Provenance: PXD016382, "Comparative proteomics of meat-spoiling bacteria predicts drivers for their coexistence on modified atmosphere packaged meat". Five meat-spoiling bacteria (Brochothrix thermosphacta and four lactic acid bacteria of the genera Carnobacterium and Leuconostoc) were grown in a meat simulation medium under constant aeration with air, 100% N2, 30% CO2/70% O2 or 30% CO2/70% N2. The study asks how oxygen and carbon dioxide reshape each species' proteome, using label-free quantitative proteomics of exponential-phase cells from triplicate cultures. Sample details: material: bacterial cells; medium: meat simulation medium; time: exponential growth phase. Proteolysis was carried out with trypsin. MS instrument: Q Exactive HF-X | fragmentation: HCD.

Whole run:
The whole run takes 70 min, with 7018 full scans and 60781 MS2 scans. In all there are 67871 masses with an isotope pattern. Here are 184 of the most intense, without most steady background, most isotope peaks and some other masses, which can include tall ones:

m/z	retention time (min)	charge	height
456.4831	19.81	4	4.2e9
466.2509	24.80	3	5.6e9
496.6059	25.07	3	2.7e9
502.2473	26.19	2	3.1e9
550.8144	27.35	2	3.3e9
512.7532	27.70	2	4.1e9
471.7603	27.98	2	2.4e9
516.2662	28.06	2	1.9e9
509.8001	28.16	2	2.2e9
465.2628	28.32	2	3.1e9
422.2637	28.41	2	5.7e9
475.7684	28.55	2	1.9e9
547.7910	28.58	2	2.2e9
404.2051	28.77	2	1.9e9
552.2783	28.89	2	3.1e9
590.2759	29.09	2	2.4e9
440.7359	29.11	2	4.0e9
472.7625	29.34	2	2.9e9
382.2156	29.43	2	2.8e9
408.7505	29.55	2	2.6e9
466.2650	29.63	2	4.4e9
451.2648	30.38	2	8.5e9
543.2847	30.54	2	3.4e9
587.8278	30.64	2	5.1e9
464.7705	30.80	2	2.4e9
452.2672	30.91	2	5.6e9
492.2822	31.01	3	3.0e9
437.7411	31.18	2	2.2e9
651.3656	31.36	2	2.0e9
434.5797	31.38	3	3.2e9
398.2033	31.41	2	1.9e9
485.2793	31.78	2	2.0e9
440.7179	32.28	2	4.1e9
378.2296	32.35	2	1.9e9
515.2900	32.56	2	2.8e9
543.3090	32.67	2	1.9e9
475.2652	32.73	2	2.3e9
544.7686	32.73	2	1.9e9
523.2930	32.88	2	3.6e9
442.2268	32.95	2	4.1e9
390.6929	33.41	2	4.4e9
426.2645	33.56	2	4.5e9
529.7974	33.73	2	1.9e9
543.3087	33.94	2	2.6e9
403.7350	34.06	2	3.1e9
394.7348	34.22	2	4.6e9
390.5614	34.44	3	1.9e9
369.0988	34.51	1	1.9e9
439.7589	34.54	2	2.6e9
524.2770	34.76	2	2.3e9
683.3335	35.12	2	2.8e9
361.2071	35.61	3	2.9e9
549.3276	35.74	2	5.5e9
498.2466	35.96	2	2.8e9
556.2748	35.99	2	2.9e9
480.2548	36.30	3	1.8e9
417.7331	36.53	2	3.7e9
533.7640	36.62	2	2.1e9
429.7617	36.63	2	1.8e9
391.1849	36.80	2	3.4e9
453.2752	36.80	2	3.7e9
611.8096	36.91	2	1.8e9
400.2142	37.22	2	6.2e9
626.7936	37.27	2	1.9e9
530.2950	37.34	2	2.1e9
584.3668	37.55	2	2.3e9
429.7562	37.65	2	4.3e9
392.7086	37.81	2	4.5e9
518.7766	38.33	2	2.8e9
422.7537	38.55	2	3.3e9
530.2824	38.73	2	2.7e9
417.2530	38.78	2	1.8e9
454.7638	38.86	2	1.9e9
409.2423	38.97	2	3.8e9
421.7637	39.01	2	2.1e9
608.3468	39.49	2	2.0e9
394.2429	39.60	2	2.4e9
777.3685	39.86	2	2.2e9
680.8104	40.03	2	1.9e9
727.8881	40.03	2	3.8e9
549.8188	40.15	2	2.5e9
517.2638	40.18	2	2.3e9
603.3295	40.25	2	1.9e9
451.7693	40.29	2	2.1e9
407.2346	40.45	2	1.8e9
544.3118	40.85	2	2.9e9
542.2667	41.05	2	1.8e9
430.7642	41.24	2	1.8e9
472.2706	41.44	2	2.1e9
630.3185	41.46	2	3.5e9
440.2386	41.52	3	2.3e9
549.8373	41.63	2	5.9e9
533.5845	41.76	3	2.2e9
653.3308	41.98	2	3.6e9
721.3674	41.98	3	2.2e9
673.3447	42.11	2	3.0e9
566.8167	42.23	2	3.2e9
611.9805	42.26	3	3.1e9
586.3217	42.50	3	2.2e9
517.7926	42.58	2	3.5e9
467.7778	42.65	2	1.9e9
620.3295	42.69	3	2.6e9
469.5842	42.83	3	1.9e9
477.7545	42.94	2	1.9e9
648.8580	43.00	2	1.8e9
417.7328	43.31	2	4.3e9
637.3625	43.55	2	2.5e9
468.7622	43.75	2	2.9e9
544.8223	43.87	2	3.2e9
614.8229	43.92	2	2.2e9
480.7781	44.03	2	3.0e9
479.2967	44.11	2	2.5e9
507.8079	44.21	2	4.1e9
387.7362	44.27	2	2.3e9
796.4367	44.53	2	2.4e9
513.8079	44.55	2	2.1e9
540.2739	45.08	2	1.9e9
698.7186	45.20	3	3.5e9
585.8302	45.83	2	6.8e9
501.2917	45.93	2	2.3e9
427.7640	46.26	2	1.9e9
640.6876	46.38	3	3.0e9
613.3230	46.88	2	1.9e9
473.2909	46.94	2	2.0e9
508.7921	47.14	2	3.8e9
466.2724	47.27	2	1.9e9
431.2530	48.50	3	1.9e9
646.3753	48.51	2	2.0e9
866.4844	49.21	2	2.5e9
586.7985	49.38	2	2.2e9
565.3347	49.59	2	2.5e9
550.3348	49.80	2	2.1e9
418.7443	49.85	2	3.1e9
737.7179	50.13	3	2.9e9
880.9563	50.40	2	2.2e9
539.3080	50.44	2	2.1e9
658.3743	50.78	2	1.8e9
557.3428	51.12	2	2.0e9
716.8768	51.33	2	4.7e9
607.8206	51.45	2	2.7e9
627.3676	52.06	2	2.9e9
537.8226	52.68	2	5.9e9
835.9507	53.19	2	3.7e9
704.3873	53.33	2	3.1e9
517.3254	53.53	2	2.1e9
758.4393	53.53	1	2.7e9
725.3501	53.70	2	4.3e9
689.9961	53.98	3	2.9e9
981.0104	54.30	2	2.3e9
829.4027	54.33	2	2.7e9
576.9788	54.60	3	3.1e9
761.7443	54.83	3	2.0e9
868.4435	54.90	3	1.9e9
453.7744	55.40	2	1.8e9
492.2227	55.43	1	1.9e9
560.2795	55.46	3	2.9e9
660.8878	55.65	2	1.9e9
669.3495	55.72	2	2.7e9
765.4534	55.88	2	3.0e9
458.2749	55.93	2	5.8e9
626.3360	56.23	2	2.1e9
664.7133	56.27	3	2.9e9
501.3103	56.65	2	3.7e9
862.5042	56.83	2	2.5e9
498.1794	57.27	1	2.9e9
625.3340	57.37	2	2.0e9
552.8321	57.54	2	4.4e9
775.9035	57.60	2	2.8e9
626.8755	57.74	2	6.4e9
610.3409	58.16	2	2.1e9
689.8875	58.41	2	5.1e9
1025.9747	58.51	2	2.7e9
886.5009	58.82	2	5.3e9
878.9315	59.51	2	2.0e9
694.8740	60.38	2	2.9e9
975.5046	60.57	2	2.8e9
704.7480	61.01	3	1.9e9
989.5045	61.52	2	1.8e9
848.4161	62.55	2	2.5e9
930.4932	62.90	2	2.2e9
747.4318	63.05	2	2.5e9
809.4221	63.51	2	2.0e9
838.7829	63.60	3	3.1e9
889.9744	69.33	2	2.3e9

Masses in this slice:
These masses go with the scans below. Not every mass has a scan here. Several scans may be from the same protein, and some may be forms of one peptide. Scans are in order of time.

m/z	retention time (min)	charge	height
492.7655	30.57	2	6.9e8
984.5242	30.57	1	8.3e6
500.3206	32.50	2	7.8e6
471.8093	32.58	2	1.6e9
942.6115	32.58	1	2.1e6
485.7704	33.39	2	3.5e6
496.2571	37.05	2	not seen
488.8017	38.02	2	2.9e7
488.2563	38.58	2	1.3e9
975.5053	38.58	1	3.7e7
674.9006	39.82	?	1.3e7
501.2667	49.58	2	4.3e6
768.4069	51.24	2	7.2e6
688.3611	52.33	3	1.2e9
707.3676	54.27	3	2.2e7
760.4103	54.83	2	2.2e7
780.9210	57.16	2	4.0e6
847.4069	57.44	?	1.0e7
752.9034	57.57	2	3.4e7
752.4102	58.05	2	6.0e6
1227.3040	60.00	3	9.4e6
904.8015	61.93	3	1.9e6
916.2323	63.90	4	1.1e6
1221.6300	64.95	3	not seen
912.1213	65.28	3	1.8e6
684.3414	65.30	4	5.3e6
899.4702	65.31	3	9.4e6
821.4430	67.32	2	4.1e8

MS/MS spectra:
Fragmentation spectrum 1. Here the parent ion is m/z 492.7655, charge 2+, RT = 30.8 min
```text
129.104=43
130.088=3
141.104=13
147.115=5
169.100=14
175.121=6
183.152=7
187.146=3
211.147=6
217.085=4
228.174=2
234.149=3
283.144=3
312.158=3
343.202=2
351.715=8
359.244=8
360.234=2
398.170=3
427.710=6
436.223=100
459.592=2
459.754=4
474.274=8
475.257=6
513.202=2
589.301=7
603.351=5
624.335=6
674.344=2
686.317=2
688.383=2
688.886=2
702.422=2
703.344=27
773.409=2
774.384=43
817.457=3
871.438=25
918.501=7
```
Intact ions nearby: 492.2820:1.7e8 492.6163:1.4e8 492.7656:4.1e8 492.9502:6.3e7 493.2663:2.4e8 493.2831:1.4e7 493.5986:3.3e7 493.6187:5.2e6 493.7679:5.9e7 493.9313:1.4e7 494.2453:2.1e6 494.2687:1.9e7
Peaks accounted for:
175.121 → y1 +R
359.244 → y3 +AI
474.274 → y4 +D
589.301 → y5 +D
703.344 → y6 +N
774.384 → y7 +A
871.438 → y8 +P
436.223 → y8(2+)
211.147 → b2 +IP
686.317 → y6-17
427.710 → y8-17(2+)
183.152 → a2
141.104 → int PA-28
169.100 → int PA
283.144 → int PAN
398.170 → int PAND
513.202 → int PANDD
Leading candidate: IPANDDAIR
Confidence in the match: high, 99%
Could also be: none
From: Small ribosomal subunit protein uS2 (rpsB, A0ABS7V4V1)
Another precursor seems to contribute: VKDTITDVKDNVK [z=3] - y1 147.115, b2 228.174, b3 343.202, y4 475.257, y5 603.351, y6 702.422, b7 773.409, y7 817.457, y8 918.501

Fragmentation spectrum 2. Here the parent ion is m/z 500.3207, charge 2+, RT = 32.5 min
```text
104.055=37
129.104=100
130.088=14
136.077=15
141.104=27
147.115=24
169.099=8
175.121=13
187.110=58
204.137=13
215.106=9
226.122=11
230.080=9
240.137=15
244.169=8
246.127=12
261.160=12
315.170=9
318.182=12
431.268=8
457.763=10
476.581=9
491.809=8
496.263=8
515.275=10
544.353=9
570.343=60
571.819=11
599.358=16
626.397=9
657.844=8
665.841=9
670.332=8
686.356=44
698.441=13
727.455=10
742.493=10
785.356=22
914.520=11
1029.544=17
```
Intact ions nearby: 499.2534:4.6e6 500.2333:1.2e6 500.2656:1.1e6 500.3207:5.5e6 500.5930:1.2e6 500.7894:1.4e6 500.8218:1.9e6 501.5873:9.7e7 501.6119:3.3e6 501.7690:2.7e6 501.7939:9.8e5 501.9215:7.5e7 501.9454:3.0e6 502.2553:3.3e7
Peaks accounted for: none made
Leading candidate: unassigned

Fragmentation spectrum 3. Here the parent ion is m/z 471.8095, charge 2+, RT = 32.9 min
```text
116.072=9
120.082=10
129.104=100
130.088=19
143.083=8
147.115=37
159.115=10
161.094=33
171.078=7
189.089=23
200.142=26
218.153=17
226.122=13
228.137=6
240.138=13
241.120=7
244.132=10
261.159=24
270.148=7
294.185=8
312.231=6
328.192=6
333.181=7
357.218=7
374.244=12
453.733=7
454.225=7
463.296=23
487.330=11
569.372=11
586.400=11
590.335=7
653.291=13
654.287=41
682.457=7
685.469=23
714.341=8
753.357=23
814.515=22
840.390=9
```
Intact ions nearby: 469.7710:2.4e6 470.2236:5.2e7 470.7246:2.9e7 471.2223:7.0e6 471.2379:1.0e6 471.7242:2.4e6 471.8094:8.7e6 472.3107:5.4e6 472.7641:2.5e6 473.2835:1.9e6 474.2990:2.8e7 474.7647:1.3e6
Peaks accounted for:
147.115 → y1 +K
261.159 → y2 +N
374.244 → y3 +L
487.330 → y4 +L
586.400 → y5 +V
685.469 → y6 +V
814.515 → y7 +E
357.218 → b3 +KEV
569.372 → b5 +VL
682.457 → b6 +L
129.104 → y1-18
130.088 → y1-17
244.132 → y2-17
240.138 → b2-18
241.120 → b2-17
463.296 → parent-17(2+)
312.231 → int VVL
328.192 → int EVV
Leading candidate: KEVVLLNK
Confidence in the match: high, 99%
Could also be: none
From: Small ribosomal subunit protein uS2 (rpsB, A0ABS7V4V1)

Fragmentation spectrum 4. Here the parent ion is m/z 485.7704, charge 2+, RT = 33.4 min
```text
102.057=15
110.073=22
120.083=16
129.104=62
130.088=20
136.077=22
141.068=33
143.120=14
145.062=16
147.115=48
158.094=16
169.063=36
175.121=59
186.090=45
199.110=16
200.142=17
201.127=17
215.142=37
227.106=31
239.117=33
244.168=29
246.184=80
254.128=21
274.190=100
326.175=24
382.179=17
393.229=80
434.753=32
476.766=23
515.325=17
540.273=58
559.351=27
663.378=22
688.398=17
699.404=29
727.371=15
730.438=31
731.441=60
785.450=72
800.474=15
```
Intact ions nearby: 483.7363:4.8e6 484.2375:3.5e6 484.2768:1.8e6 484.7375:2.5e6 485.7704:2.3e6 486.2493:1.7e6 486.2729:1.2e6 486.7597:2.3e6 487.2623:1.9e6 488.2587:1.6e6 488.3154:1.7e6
Peaks accounted for:
147.115 → y1 +K
246.184 → y2 +V
559.351 → y5 +VVD
688.398 → y6 +E
785.450 → y7 +P
393.229 → y7(2+)
186.090 → b2 +AN
129.104 → y1-18
130.088 → y1-17
169.063 → b2-17
158.094 → a2
476.766 → parent-18(2+)
326.175 → int PEV
540.273 → int PEVVD
102.057 → Imm-E
Leading candidate: ANPEVVDVK
Confidence in the match: high, 99%
Could also be: none
From: Small ribosomal subunit protein uS2 (rpsB, A0ABS7V4V1)

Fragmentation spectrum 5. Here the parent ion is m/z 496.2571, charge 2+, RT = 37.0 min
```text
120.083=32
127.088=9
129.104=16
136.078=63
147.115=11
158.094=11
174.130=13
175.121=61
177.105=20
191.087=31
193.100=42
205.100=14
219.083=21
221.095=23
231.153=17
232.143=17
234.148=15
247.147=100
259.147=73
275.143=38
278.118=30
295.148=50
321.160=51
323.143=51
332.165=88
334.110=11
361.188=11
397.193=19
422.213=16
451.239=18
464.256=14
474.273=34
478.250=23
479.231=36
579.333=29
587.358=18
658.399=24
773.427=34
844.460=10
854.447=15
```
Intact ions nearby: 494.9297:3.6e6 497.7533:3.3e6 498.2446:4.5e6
Peaks accounted for:
175.121 → y1 +R
232.143 → y2 +G
361.188 → y3 +E
474.273 → y4 +I
587.358 → y5 +I
658.399 → y6 +A
773.427 → y7 +D
844.460 → y8 +A
219.083 → b2 +M(ox)A
334.110 → b3 +D
158.094 → y1-17
191.087 → a2
464.256 → parent-64(2+)
Leading candidate: M(ox)ADAIIEGR
Confidence in the match: fairly high, 90%
Could also be: none
From: Small ribosomal subunit protein uS2 (rpsB, A0ABS7V4V1)

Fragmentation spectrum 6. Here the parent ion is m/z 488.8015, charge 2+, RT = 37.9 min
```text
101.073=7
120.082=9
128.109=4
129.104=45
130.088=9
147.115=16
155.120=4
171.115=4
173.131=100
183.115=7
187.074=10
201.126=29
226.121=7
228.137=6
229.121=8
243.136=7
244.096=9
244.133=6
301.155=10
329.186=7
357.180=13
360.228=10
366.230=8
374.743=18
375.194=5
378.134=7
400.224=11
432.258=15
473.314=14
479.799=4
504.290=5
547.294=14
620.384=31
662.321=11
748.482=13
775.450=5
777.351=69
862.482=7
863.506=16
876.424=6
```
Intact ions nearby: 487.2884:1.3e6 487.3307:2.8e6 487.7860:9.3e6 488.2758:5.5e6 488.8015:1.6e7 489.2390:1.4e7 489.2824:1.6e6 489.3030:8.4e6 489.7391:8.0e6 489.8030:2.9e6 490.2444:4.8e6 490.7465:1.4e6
Peaks accounted for:
147.115 → y1 +K
360.228 → y4 +GGV
473.314 → y5 +L
620.384 → y6 +F
748.482 → y7 +K
374.743 → y7(2+)
863.506 → y8 +D
432.258 → y8(2+)
229.121 → b2 +LD
504.290 → b4 +KF
129.104 → y1-18
130.088 → y1-17
366.230 → y7-17(2+)
244.133 → b4-17(2+)
329.186 → b6-17(2+)
201.126 → a2
479.799 → parent-18(2+)
228.137 → int LGG
120.082 → Imm-F
Leading candidate: LDKFLGGVK
Confidence in the match: high, 99%
Could also be: none
From: Small ribosomal subunit protein uS2 (rpsB, A0ABS7V4V1)

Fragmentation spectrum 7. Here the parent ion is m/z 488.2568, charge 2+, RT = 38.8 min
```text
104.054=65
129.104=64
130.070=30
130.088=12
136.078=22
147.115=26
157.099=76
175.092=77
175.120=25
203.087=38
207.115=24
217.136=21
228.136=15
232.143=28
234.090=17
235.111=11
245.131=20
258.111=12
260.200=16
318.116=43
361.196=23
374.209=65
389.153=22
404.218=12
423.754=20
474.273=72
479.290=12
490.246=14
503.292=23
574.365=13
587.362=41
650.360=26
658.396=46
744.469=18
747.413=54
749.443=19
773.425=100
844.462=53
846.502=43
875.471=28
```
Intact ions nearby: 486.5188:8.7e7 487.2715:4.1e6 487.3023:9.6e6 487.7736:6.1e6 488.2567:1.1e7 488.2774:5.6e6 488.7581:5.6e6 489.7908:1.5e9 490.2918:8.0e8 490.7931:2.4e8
Compared with scan 5, the neutral mass is about 16.00 Da lighter. Recurring here: scan 5's y1, y2, y4, y5, y6, y7 and y8. Moved by the same mass: scan 5's b2 to 203.087, b3 to 318.116.
Peaks accounted for:
175.120 → y1 +R
232.143 → y2 +G
474.273 → y4 +IE
587.362 → y5 +I
658.396 → y6 +A
773.425 → y7 +D
844.462 → y8 +A
203.087 → b2 +MA
318.116 → b3 +D
389.153 → b4 +A
175.092 → a2
258.111 → int ADA
104.054 → Imm-M
Leading candidate: MADAIIEGR
Confidence in the match: high, 99%
Could also be: none
From: Small ribosomal subunit protein uS2 (rpsB, A0ABS7V4V1)
Another precursor seems to contribute: VGAPFVEGAK [z=2] - y1 147.115, b2 157.099, b3 228.136, y4 404.218, y5 503.292, y6 650.360, y7 747.413, y9 875.471

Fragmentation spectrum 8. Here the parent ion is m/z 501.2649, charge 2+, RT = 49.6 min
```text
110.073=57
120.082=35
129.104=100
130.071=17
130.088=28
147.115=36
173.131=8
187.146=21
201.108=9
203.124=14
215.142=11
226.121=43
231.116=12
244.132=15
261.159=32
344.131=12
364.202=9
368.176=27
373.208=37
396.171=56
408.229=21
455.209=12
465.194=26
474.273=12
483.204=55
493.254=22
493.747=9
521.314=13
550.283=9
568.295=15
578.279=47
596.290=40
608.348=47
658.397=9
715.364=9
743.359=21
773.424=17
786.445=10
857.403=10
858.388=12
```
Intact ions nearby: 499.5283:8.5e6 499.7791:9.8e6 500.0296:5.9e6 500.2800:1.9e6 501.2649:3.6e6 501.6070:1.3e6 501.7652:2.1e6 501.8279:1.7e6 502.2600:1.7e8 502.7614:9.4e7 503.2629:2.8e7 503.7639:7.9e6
Peaks accounted for:
474.273 → y4
658.397 → y6 +AI
773.424 → y7 +D
344.131 → b3 +(+26)-MAD
130.071 → a1
201.108 → a2
Leading candidate: (+26)-MADAIIEGR
Confidence in the match: very low, 25%
Could also be: none
From: Small ribosomal subunit protein uS2 (rpsB, A0ABS7V4V1), if the peptide is right

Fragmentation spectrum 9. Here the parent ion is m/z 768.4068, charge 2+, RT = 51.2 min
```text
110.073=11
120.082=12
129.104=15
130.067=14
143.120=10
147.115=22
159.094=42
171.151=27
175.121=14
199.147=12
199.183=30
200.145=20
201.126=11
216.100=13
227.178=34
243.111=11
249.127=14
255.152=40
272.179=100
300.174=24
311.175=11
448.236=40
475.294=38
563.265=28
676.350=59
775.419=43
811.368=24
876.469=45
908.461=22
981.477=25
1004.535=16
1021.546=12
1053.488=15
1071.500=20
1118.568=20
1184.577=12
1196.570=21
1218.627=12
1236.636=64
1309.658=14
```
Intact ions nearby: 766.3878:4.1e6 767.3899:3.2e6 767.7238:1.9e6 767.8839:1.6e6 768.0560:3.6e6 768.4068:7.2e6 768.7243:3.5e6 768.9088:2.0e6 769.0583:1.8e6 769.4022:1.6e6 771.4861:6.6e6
Peaks accounted for: none made
Leading candidate: not identified

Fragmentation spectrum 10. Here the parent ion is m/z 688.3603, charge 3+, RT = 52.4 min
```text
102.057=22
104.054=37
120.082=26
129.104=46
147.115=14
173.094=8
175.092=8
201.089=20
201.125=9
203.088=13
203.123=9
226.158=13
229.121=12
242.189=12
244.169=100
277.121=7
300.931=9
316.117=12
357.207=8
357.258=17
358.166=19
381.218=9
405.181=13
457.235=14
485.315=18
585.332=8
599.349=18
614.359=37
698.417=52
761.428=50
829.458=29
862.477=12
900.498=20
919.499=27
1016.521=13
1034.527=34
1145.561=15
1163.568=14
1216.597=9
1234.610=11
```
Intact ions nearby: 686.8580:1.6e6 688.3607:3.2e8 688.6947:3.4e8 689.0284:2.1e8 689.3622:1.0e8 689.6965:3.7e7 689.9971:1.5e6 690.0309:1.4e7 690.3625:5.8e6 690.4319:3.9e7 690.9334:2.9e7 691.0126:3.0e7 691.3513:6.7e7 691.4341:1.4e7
Peaks accounted for:
147.115 → y1 +K
244.169 → y2 +P
485.315 → y4 +QL
614.359 → y5 +E
761.428 → y6 +F
381.218 → y6(2+)
862.477 → y7 +T
919.499 → y8 +G
1034.527 → y9 +D
1163.568 → y10 +E
1234.610 → y11 +A
242.189 → b2 +LK
599.349 → b5 +DLE
698.417 → b6 +V
829.458 → b7 +M
900.498 → b8 +A
129.104 → y1-18
226.158 → y2-18
1016.521 → y9-18
1145.561 → y10-18
1216.597 → y11-18
173.094 → int AE-28
175.092 → int MA-28
201.089 → int AE
201.125 → int DL-28
203.088 → int MA
229.121 → int DL
277.121 → int FE
316.117 → int AED
358.166 → int DLE
405.181 → int FEQ
457.235 → int DLEV
102.057 → Imm-E
104.054 → Imm-M
120.082 → Imm-F
Leading candidate: LKDLEVMAEDGTFEQLPK
Confidence in the match: high, 99%
Could also be: none
From: Small ribosomal subunit protein uS2 (rpsB, A0ABS7V4V1)

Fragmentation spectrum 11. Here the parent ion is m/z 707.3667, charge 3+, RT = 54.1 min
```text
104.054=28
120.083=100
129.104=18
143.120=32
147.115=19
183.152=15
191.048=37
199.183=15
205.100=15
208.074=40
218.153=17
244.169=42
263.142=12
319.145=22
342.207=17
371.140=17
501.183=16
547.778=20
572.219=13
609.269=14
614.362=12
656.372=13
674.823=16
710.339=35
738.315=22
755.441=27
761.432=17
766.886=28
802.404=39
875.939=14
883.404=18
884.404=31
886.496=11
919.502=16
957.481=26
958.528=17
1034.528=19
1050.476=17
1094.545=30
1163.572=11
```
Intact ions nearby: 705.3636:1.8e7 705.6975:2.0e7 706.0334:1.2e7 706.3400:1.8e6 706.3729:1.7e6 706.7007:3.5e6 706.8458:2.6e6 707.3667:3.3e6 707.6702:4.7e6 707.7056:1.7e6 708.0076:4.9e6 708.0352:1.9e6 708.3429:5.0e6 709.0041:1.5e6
Peaks accounted for:
147.115 → y1 +K
244.169 → y2 +P
614.362 → y5 +EQL
761.432 → y6 +F
919.502 → y8 +GT
1034.528 → y9 +D
1163.572 → y10 +E
656.372 → b5
755.441 → b6 +V
129.104 → y1-18
674.823 → y12-17(2+)
143.120 → a1
342.207 → int LEV
104.054 → Imm-M
120.083 → Imm-F
Leading candidate: (cam)-LKDLEVMAEDGTFEQLPK
Confidence in the match: low, 40%
Could also be: LK(cam)DLEVMAEDGTFEQLPK, very low, 15%; LKD(cam)LEVMAEDGTFEQLPK, very low, 5%; LKDLE(cam)VMAEDGTFEQLPK, very low, 5%
From: Small ribosomal subunit protein uS2 (rpsB, A0ABS7V4V1), if the peptide is right

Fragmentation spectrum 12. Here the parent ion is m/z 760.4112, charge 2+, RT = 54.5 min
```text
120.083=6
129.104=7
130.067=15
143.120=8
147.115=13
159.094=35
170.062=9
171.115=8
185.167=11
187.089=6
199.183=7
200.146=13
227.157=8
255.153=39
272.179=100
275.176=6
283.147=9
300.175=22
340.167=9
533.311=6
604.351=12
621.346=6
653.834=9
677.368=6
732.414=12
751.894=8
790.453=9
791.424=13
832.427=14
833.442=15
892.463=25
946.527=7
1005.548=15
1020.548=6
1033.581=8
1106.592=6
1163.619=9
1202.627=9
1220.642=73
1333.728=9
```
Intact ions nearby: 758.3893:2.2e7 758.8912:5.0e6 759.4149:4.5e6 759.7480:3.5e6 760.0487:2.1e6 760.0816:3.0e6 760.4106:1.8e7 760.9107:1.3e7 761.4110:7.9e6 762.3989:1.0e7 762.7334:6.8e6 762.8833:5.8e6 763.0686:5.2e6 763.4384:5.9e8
Peaks accounted for:
147.115 → y1 +K
677.368 → y5
892.463 → y7 +TN
1005.548 → y8 +L
1106.592 → y9 +T
1163.619 → y10 +G
1220.642 → y11 +G
1333.728 → y12 +L
300.175 → b2 +WL
129.104 → y1-18
1202.627 → y11-18
272.179 → a2
751.894 → parent-17(2+)
143.120 → int LG-28
171.115 → int LG
159.094 → Imm-W
Leading candidate: WLGGTLTNW(ox)NTIK
Confidence in the match: medium, 70%
Could also be: none
From: Small ribosomal subunit protein uS2 (rpsB, A0ABS7V4V1), if the peptide is right

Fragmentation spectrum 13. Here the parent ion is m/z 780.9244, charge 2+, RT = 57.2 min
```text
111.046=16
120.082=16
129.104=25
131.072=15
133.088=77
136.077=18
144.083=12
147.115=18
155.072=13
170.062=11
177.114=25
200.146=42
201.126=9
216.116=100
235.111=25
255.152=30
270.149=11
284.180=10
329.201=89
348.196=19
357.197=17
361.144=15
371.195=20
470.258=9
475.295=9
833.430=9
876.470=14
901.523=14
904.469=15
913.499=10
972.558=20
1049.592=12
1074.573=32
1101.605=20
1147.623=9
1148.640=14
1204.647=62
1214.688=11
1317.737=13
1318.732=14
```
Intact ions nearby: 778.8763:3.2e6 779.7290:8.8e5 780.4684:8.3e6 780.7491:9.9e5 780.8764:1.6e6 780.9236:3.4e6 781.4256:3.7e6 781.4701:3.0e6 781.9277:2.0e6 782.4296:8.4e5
Peaks accounted for:
147.115 → y1 +K
475.295 → y4 +NTI
876.470 → y7 +TNW
1147.623 → y10 +GTL
1204.647 → y11 +G
1317.737 → y12 +L
357.197 → b2 +(cam)-WL
129.104 → y1-18
216.116 → a1
329.201 → a2
1318.732 → y12 13C
Leading candidate: (cam)-WLGGTLTNWNTIK
Confidence in the match: fairly high, 85%
Could also be: none
From: Small ribosomal subunit protein uS2 (rpsB, A0ABS7V4V1)

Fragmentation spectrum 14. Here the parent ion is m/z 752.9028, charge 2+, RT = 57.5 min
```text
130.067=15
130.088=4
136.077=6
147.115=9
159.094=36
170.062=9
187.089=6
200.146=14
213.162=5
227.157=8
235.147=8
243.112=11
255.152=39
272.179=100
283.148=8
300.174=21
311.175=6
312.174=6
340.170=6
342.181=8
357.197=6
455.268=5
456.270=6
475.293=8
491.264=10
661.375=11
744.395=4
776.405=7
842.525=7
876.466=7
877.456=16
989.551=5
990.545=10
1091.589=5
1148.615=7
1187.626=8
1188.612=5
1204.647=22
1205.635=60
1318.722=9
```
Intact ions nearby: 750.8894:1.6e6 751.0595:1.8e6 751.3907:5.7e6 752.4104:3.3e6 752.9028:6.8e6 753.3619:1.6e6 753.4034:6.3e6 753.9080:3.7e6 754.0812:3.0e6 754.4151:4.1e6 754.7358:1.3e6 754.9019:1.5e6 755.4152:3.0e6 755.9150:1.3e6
Relative to scan 13, this peptide measures about 56.04 Da lighter. The peaks in common include scan 13's y1 and y4. Shifted by that mass: that scan's y10 to 1091.589 (y9 here), y11 to 1148.615 (y10 here).
Peaks accounted for:
147.115 → y1 +K
475.293 → y4 +NTI
661.375 → y5 +W
776.405 → y6 +N(deam)
877.456 → y7 +T
990.545 → y8 +L
1091.589 → y9 +T
1148.615 → y10 +G
1205.635 → y11 +G
1318.722 → y12 +L
300.174 → b2 +WL
357.197 → b3 +G
130.088 → y1-17
1187.626 → y11-18
1188.612 → y11-17
272.179 → a2
744.395 → parent-17(2+)
159.094 → Imm-W
Leading candidate: WLGGTLTN(deam)WNTIK
Confidence in the match: high, 99%
Could also be: none
From: Small ribosomal subunit protein uS2 (rpsB, A0ABS7V4V1)

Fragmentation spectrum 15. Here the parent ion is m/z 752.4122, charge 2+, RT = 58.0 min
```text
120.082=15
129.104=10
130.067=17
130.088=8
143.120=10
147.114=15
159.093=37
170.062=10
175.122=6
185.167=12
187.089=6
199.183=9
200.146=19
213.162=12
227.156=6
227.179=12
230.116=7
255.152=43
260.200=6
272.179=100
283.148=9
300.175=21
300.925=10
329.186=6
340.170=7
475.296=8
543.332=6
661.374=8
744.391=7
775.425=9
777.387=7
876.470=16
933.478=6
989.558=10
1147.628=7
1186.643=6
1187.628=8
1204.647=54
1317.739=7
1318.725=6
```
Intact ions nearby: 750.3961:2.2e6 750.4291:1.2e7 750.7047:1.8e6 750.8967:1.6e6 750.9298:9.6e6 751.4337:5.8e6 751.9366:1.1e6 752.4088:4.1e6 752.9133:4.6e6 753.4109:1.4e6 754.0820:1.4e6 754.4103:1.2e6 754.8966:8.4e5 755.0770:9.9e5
Against scan 14, this peptide measures about 0.98 Da lighter. The peaks in common include scan 14's b2, y1, y4 and y5. Shifted by that mass: scan 14's y6 to 775.425, y7 to 876.470, y8 to 989.558, y10 to 1147.628, y11 to 1204.647.
Peaks accounted for:
147.114 → y1 +K
260.200 → y2 +I
475.296 → y4 +NT
661.374 → y5 +W
775.425 → y6 +N
876.470 → y7 +T
989.558 → y8 +L
1147.628 → y10 +GT
1204.647 → y11 +G
1317.739 → y12 +L
300.175 → b2 +WL
129.104 → y1-18
130.088 → y1-17
1186.643 → y11-18
1187.628 → y11-17
272.179 → a2
329.186 → int LTN
159.093 → Imm-W
Leading candidate: WLGGTLTNWNTIK
Confidence in the match: high, 99%
Could also be: none
From: Small ribosomal subunit protein uS2 (rpsB, A0ABS7V4V1)

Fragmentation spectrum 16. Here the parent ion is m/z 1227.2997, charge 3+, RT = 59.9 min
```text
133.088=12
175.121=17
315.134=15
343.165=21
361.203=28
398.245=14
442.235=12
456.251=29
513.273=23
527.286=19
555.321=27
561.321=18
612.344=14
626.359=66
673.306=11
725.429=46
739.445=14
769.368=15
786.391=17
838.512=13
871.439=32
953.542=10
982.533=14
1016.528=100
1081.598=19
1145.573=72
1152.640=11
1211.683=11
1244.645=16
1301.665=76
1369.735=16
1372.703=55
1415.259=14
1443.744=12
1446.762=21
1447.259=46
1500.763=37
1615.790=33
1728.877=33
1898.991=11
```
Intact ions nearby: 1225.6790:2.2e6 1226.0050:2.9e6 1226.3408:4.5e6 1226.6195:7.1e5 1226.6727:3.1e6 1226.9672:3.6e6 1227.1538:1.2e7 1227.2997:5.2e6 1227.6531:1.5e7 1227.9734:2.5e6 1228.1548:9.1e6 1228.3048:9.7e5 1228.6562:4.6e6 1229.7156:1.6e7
Peaks accounted for:
175.121 → y1 +R
871.439 → y8
1211.683 → y11 +VKI
1447.259 → y27(2+)
315.134 → b3 +EAN
673.306 → b6 +MLN
786.391 → b7 +I
1415.259 → y27-64(2+)
769.368 → b7-17
Leading candidate: EANMLNIPVVAM(ox)IDTN(deam)ANPEVVDVKIPANDDAIR with an M+1 precursor
Confidence in the match: very low, 35%
Could also be: EANMLNIPVVAM(ox)IDTNAN(deam)PEVVDVKIPANDDAIR with an M+1 precursor, very low, 20%; EANMLNIPVVAM(ox)IDTNANPEVVDVKIPANDDAIR with an M+2 precursor, very low, 5%
From: Small ribosomal subunit protein uS2 (rpsB, A0ABS7V4V1), if the peptide is right

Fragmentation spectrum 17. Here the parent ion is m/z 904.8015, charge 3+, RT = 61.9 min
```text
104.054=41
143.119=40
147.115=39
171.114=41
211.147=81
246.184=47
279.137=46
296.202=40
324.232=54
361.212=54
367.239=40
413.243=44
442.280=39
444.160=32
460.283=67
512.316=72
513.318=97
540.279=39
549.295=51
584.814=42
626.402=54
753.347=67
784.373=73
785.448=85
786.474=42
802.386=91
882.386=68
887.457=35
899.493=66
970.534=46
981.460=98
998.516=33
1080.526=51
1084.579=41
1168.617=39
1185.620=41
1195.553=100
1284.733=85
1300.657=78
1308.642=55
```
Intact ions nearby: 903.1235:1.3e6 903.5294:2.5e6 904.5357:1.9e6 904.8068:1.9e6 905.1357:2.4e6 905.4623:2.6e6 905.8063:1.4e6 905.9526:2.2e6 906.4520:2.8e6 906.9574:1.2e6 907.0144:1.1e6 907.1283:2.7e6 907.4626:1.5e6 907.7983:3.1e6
Relative to scan 4, the neutral mass is about 1741.86 Da heavier. Recurring here: scan 4's y1, y2 and y7.
Peaks accounted for:
147.115 → y1 +K
246.184 → y2 +V
361.212 → y3 +D
460.283 → y4 +V
785.448 → y7 +PEV
899.493 → y8 +N
970.534 → y9 +A
1084.579 → y10 +N
1185.620 → y11 +T
1300.657 → y12 +D
802.386 → b7
998.516 → b9 +PV
1168.617 → b11 +VA
444.160 → b4-18
784.373 → b7-18
211.147 → int IP
296.202 → int PVV
367.239 → int PVVA
413.243 → int VVDV
104.054 → Imm-M
Leading candidate: EANM(ox)LNIPVVAMIDTNANPEVVDVK
Confidence in the match: high, 99%
Could also be: none
From: Small ribosomal subunit protein uS2 (rpsB, A0ABS7V4V1)
Another precursor seems to contribute: GIETTLDVVEGMQFDR [z=2] - b2 171.114, y6 753.347, y7 882.386, y8 981.460, y9 1080.526, y10 1195.553, y11 1308.642

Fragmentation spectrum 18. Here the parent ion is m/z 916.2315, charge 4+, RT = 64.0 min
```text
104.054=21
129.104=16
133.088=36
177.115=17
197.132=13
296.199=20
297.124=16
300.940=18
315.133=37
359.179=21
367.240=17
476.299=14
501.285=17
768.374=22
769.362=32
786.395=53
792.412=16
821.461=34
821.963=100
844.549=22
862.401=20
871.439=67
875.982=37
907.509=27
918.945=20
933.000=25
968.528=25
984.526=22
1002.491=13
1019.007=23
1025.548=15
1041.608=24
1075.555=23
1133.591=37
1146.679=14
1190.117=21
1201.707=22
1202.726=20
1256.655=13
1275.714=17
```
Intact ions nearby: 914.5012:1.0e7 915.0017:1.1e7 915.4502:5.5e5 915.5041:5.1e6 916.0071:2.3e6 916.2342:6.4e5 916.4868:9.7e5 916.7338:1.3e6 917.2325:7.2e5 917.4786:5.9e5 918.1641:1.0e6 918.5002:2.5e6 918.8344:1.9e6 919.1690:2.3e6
Peaks accounted for:
871.439 → y8
984.526 → y9 +I
875.982 → y16(2+)
933.000 → y17(2+) +N
968.528 → y18(2+) +A
1025.548 → y19(2+) +N
1133.591 → y21(2+) +DT
1190.117 → y22(2+) +I
315.133 → b3 +EAN
786.395 → b7
297.124 → b3-18
768.374 → b7-18
769.362 → b7-17
197.132 → int PV
296.199 → int PVV
359.179 → int NML
367.240 → int PVVA
104.054 → Imm-M
Leading candidate: EANMLNIPVVAMIDTNANPEVVDVKIPANDDAIR
Confidence in the match: fairly high, 90%
Could also be: none
From: Small ribosomal subunit protein uS2 (rpsB, A0ABS7V4V1)

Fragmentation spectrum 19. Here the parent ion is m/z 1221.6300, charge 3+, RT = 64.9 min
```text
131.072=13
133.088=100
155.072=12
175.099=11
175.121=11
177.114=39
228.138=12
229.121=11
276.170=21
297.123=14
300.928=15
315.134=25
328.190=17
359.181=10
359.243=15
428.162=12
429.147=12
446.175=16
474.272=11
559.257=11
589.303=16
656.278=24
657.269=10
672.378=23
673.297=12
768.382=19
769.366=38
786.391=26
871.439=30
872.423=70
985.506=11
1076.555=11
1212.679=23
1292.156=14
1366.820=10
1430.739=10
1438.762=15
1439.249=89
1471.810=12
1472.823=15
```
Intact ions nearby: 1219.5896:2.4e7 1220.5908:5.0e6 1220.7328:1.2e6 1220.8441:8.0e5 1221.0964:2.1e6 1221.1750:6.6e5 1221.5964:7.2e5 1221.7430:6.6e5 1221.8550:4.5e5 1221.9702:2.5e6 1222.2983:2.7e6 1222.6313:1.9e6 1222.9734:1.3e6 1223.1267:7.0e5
Relative to scan 18, the neutral mass is about 0.97 Da heavier. Recurring here: that scan's b3 and b7. Shifted by that mass: scan 18's y8 to 872.423, y9 to 985.506.
Peaks accounted for:
175.121 → y1 +R
359.243 → y3 +AI
474.272 → y4 +D
589.303 → y5 +D
872.423 → y8 +PAN(deam)
985.506 → y9 +I
1212.679 → y11 +VK
1076.555 → y20(2+)
1439.249 → y27(2+)
315.134 → b3 +EAN
446.175 → b4 +M
559.257 → b5 +L
673.297 → b6 +N
786.391 → b7 +I
1430.739 → y27-17(2+)
297.123 → b3-18
428.162 → b4-18
429.147 → b4-17
656.278 → b6-17
768.382 → b7-18
769.366 → b7-17
228.138 → int LN
229.121 → int ID
328.190 → int EVV
359.181 → int NML
Leading candidate: EANMLNIPVVAMIDTNANPEVVDVKIPAN(deam)DDAIR
Confidence in the match: fairly high, 85%
Could also be: none
From: Small ribosomal subunit protein uS2 (rpsB, A0ABS7V4V1)

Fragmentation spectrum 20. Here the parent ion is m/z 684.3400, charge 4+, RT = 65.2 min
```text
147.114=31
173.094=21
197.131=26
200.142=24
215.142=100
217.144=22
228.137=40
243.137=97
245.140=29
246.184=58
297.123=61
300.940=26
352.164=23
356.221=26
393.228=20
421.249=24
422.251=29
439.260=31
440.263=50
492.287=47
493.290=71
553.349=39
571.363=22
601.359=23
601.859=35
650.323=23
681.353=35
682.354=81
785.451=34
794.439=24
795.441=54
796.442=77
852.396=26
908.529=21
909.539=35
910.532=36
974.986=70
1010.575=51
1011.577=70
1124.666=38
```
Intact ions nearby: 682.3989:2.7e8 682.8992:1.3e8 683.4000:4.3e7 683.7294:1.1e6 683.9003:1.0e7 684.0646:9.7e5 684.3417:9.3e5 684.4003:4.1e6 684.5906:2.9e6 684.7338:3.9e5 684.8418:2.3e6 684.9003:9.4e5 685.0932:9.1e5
Peaks accounted for:
147.114 → y1 +K
246.184 → y2 +V
785.451 → y7
393.228 → y7(2+)
974.986 → y18(2+)
297.123 → b3-18
173.094 → a2
Leading candidate: EANMLNIPVVAMIDTNANPEVVDVK with a calcium ion in place of two protons (+37.947 Da) (unlocalised)
Confidence in the match: low, 40%
Could also be: none
From: Small ribosomal subunit protein uS2 (rpsB, A0ABS7V4V1), if the peptide is right

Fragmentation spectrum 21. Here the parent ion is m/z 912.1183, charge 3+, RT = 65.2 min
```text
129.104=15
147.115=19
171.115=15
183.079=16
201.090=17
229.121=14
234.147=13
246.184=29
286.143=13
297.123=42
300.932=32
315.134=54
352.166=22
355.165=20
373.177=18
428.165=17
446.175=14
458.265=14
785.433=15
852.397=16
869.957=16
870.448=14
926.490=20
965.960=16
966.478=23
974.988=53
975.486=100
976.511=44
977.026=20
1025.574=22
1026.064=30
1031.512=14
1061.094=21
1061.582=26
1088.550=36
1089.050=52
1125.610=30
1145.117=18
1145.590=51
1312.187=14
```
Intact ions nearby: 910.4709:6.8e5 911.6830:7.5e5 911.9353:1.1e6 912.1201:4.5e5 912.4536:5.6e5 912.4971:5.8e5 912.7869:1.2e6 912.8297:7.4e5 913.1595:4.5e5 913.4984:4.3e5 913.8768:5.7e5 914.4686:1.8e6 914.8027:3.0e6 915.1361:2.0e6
Peaks accounted for:
147.115 → y1 +K
246.184 → y2 +V
974.988 → y18(2+)
1088.550 → y20(2+) +NI
201.090 → b2 +EA
315.134 → b3 +N
446.175 → b4 +M
129.104 → y1-18
966.478 → y18-17(2+)
183.079 → b2-18
297.123 → b3-18
428.165 → b4-18
975.486 → y18(2+) 13C
1089.050 → y20(2+) 13C
Leading candidate: EANMLNIPVVAMIDTNANPEVVDVK with a calcium ion in place of two protons (+37.947 Da) (unlocalised)
Confidence in the match: low, 40%
Could also be: none
From: Small ribosomal subunit protein uS2 (rpsB, A0ABS7V4V1), if the peptide is right

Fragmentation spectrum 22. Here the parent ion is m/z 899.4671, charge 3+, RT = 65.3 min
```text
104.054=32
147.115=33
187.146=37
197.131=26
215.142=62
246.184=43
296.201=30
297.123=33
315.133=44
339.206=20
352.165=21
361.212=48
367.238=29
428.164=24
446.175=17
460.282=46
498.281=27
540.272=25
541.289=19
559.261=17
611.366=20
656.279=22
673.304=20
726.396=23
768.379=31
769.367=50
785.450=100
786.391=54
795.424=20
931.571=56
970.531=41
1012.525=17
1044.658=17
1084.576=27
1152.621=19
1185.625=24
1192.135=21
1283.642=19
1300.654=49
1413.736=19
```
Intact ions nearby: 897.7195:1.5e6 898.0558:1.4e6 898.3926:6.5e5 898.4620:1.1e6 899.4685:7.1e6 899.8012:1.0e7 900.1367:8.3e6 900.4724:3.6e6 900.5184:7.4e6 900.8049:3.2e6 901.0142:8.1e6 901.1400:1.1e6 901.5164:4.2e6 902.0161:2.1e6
Compared with scan 17, this peptide measures about 16.00 Da lighter. The peaks in common include that scan's y2, y3, y4, y7, y9, y10, y11 and y12. Moved by the same mass: scan 17's b7 to 786.391, b11 to 1152.621.
Peaks accounted for:
147.115 → y1 +K
246.184 → y2 +V
361.212 → y3 +D
460.282 → y4 +V
785.450 → y7 +PEV
970.531 → y9 +AN
1084.576 → y10 +N
1185.625 → y11 +T
1300.654 → y12 +D
1413.736 → y13 +I
315.133 → b3 +EAN
446.175 → b4 +M
559.261 → b5 +L
673.304 → b6 +N
786.391 → b7 +I
1152.621 → b11
297.123 → b3-18
428.164 → b4-18
656.279 → b6-17
768.379 → b7-18
769.367 → b7-17
197.131 → int PV
296.201 → int PVV
367.238 → int PVVA
498.281 → int PVVAM
540.272 → int PEVVD
611.366 → int PVVAMI
104.054 → Imm-M
Leading candidate: EANMLNIPVVAMIDTNANPEVVDVK
Confidence in the match: high, 99%
Could also be: none
From: Small ribosomal subunit protein uS2 (rpsB, A0ABS7V4V1)

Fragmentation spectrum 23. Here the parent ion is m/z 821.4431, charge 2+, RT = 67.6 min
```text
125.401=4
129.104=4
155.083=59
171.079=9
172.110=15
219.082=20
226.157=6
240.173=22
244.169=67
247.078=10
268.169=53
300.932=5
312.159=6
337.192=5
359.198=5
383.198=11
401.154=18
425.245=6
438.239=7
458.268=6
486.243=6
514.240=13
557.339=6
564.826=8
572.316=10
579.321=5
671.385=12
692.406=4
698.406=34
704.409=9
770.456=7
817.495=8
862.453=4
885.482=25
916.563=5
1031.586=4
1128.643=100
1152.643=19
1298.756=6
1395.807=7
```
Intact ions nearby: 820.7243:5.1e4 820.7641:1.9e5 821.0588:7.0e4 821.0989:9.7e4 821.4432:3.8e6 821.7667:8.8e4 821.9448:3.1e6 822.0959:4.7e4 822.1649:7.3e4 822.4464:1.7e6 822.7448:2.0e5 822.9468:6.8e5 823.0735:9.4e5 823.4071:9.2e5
Peaks accounted for:
244.169 → y2 +PK
359.198 → y3 +D
458.268 → y4 +V
557.339 → y5 +V
704.409 → y6 +F
817.495 → y7 +L
916.563 → y8 +V
1031.586 → y9 +D
1128.643 → y10 +P
564.826 → y10(2+)
1298.756 → y12 +GL
1395.807 → y13 +P
698.406 → y13(2+)
247.078 → b2 +DM
401.154 → b4 +PG
514.240 → b5 +L
129.104 → y1-18
226.157 → y2-18
219.082 → a2
486.243 → a5
155.083 → int PG
268.169 → int PGL
312.159 → int PDV
383.198 → int GLPD
425.245 → int LPDV
572.316 → int PDVLF
579.321 → int PGLPDV
671.385 → int PDVLFV
Leading candidate: DMPGLPDVLFVVDPK
Confidence in the match: high, 99%
Could also be: none
From: Small ribosomal subunit protein uS2 (rpsB, A0ABS7V4V1)

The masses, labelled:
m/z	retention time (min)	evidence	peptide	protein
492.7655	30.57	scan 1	IPANDDAIR	rpsB
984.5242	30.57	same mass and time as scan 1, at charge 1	IPANDDAIR	rpsB
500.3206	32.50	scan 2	unknown	-
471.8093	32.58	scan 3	KEVVLLNK	rpsB
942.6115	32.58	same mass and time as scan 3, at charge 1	KEVVLLNK	rpsB
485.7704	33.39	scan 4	ANPEVVDVK	rpsB
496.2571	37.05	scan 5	M(ox)ADAIIEGR	rpsB
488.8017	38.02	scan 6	LDKFLGGVK	rpsB
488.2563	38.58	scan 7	MADAIIEGR	rpsB
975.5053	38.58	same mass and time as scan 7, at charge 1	MADAIIEGR	rpsB
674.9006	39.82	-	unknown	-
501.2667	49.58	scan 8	(+26)-MADAIIEGR (only a guess)	rpsB, if the peptide is right
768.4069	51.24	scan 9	unknown	-
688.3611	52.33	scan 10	LKDLEVMAEDGTFEQLPK	rpsB
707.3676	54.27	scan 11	(cam)-LKDLEVMAEDGTFEQLPK (only a guess)	rpsB, if the peptide is right
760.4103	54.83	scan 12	WLGGTLTNW(ox)NTIK (uncertain)	rpsB, if the peptide is right
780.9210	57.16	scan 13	(cam)-WLGGTLTNWNTIK	rpsB
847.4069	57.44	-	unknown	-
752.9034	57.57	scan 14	WLGGTLTN(deam)WNTIK	rpsB
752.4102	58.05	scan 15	WLGGTLTNWNTIK	rpsB
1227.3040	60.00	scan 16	EANMLNIPVVAM(ox)IDTN(deam)ANPEVVDVKIPANDDAIR with an M+1 precursor (only a guess)	rpsB, if the peptide is right
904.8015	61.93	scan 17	EANM(ox)LNIPVVAMIDTNANPEVVDVK	rpsB
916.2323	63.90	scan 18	EANMLNIPVVAMIDTNANPEVVDVKIPANDDAIR	rpsB
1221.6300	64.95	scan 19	EANMLNIPVVAMIDTNANPEVVDVKIPAN(deam)DDAIR	rpsB
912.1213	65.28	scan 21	EANMLNIPVVAMIDTNANPEVVDVK with a calcium ion in place of two protons (+37.947 Da); the site is not settled (only a guess)	rpsB, if the peptide is right
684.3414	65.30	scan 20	EANMLNIPVVAMIDTNANPEVVDVK with a calcium ion in place of two protons (+37.947 Da) (unlocalised) (only a guess)	rpsB, if the peptide is right
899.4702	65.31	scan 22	EANMLNIPVVAMIDTNANPEVVDVK	rpsB
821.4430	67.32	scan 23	DMPGLPDVLFVVDPK	rpsB

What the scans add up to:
- Scans 1, 3, 4, 5, 6, 7, 10, 13, 14, 15, 17, 18, 19, 22 and 23: 10 peptides of Small ribosomal subunit protein uS2 (rpsB, A0ABS7V4V1). These scans cover residues 96-108, 114-139, 144-167, 175-208 and 217-225 of its 259 residues. Scans 8, 11, 12, 16, 20 and 21 may belong here too.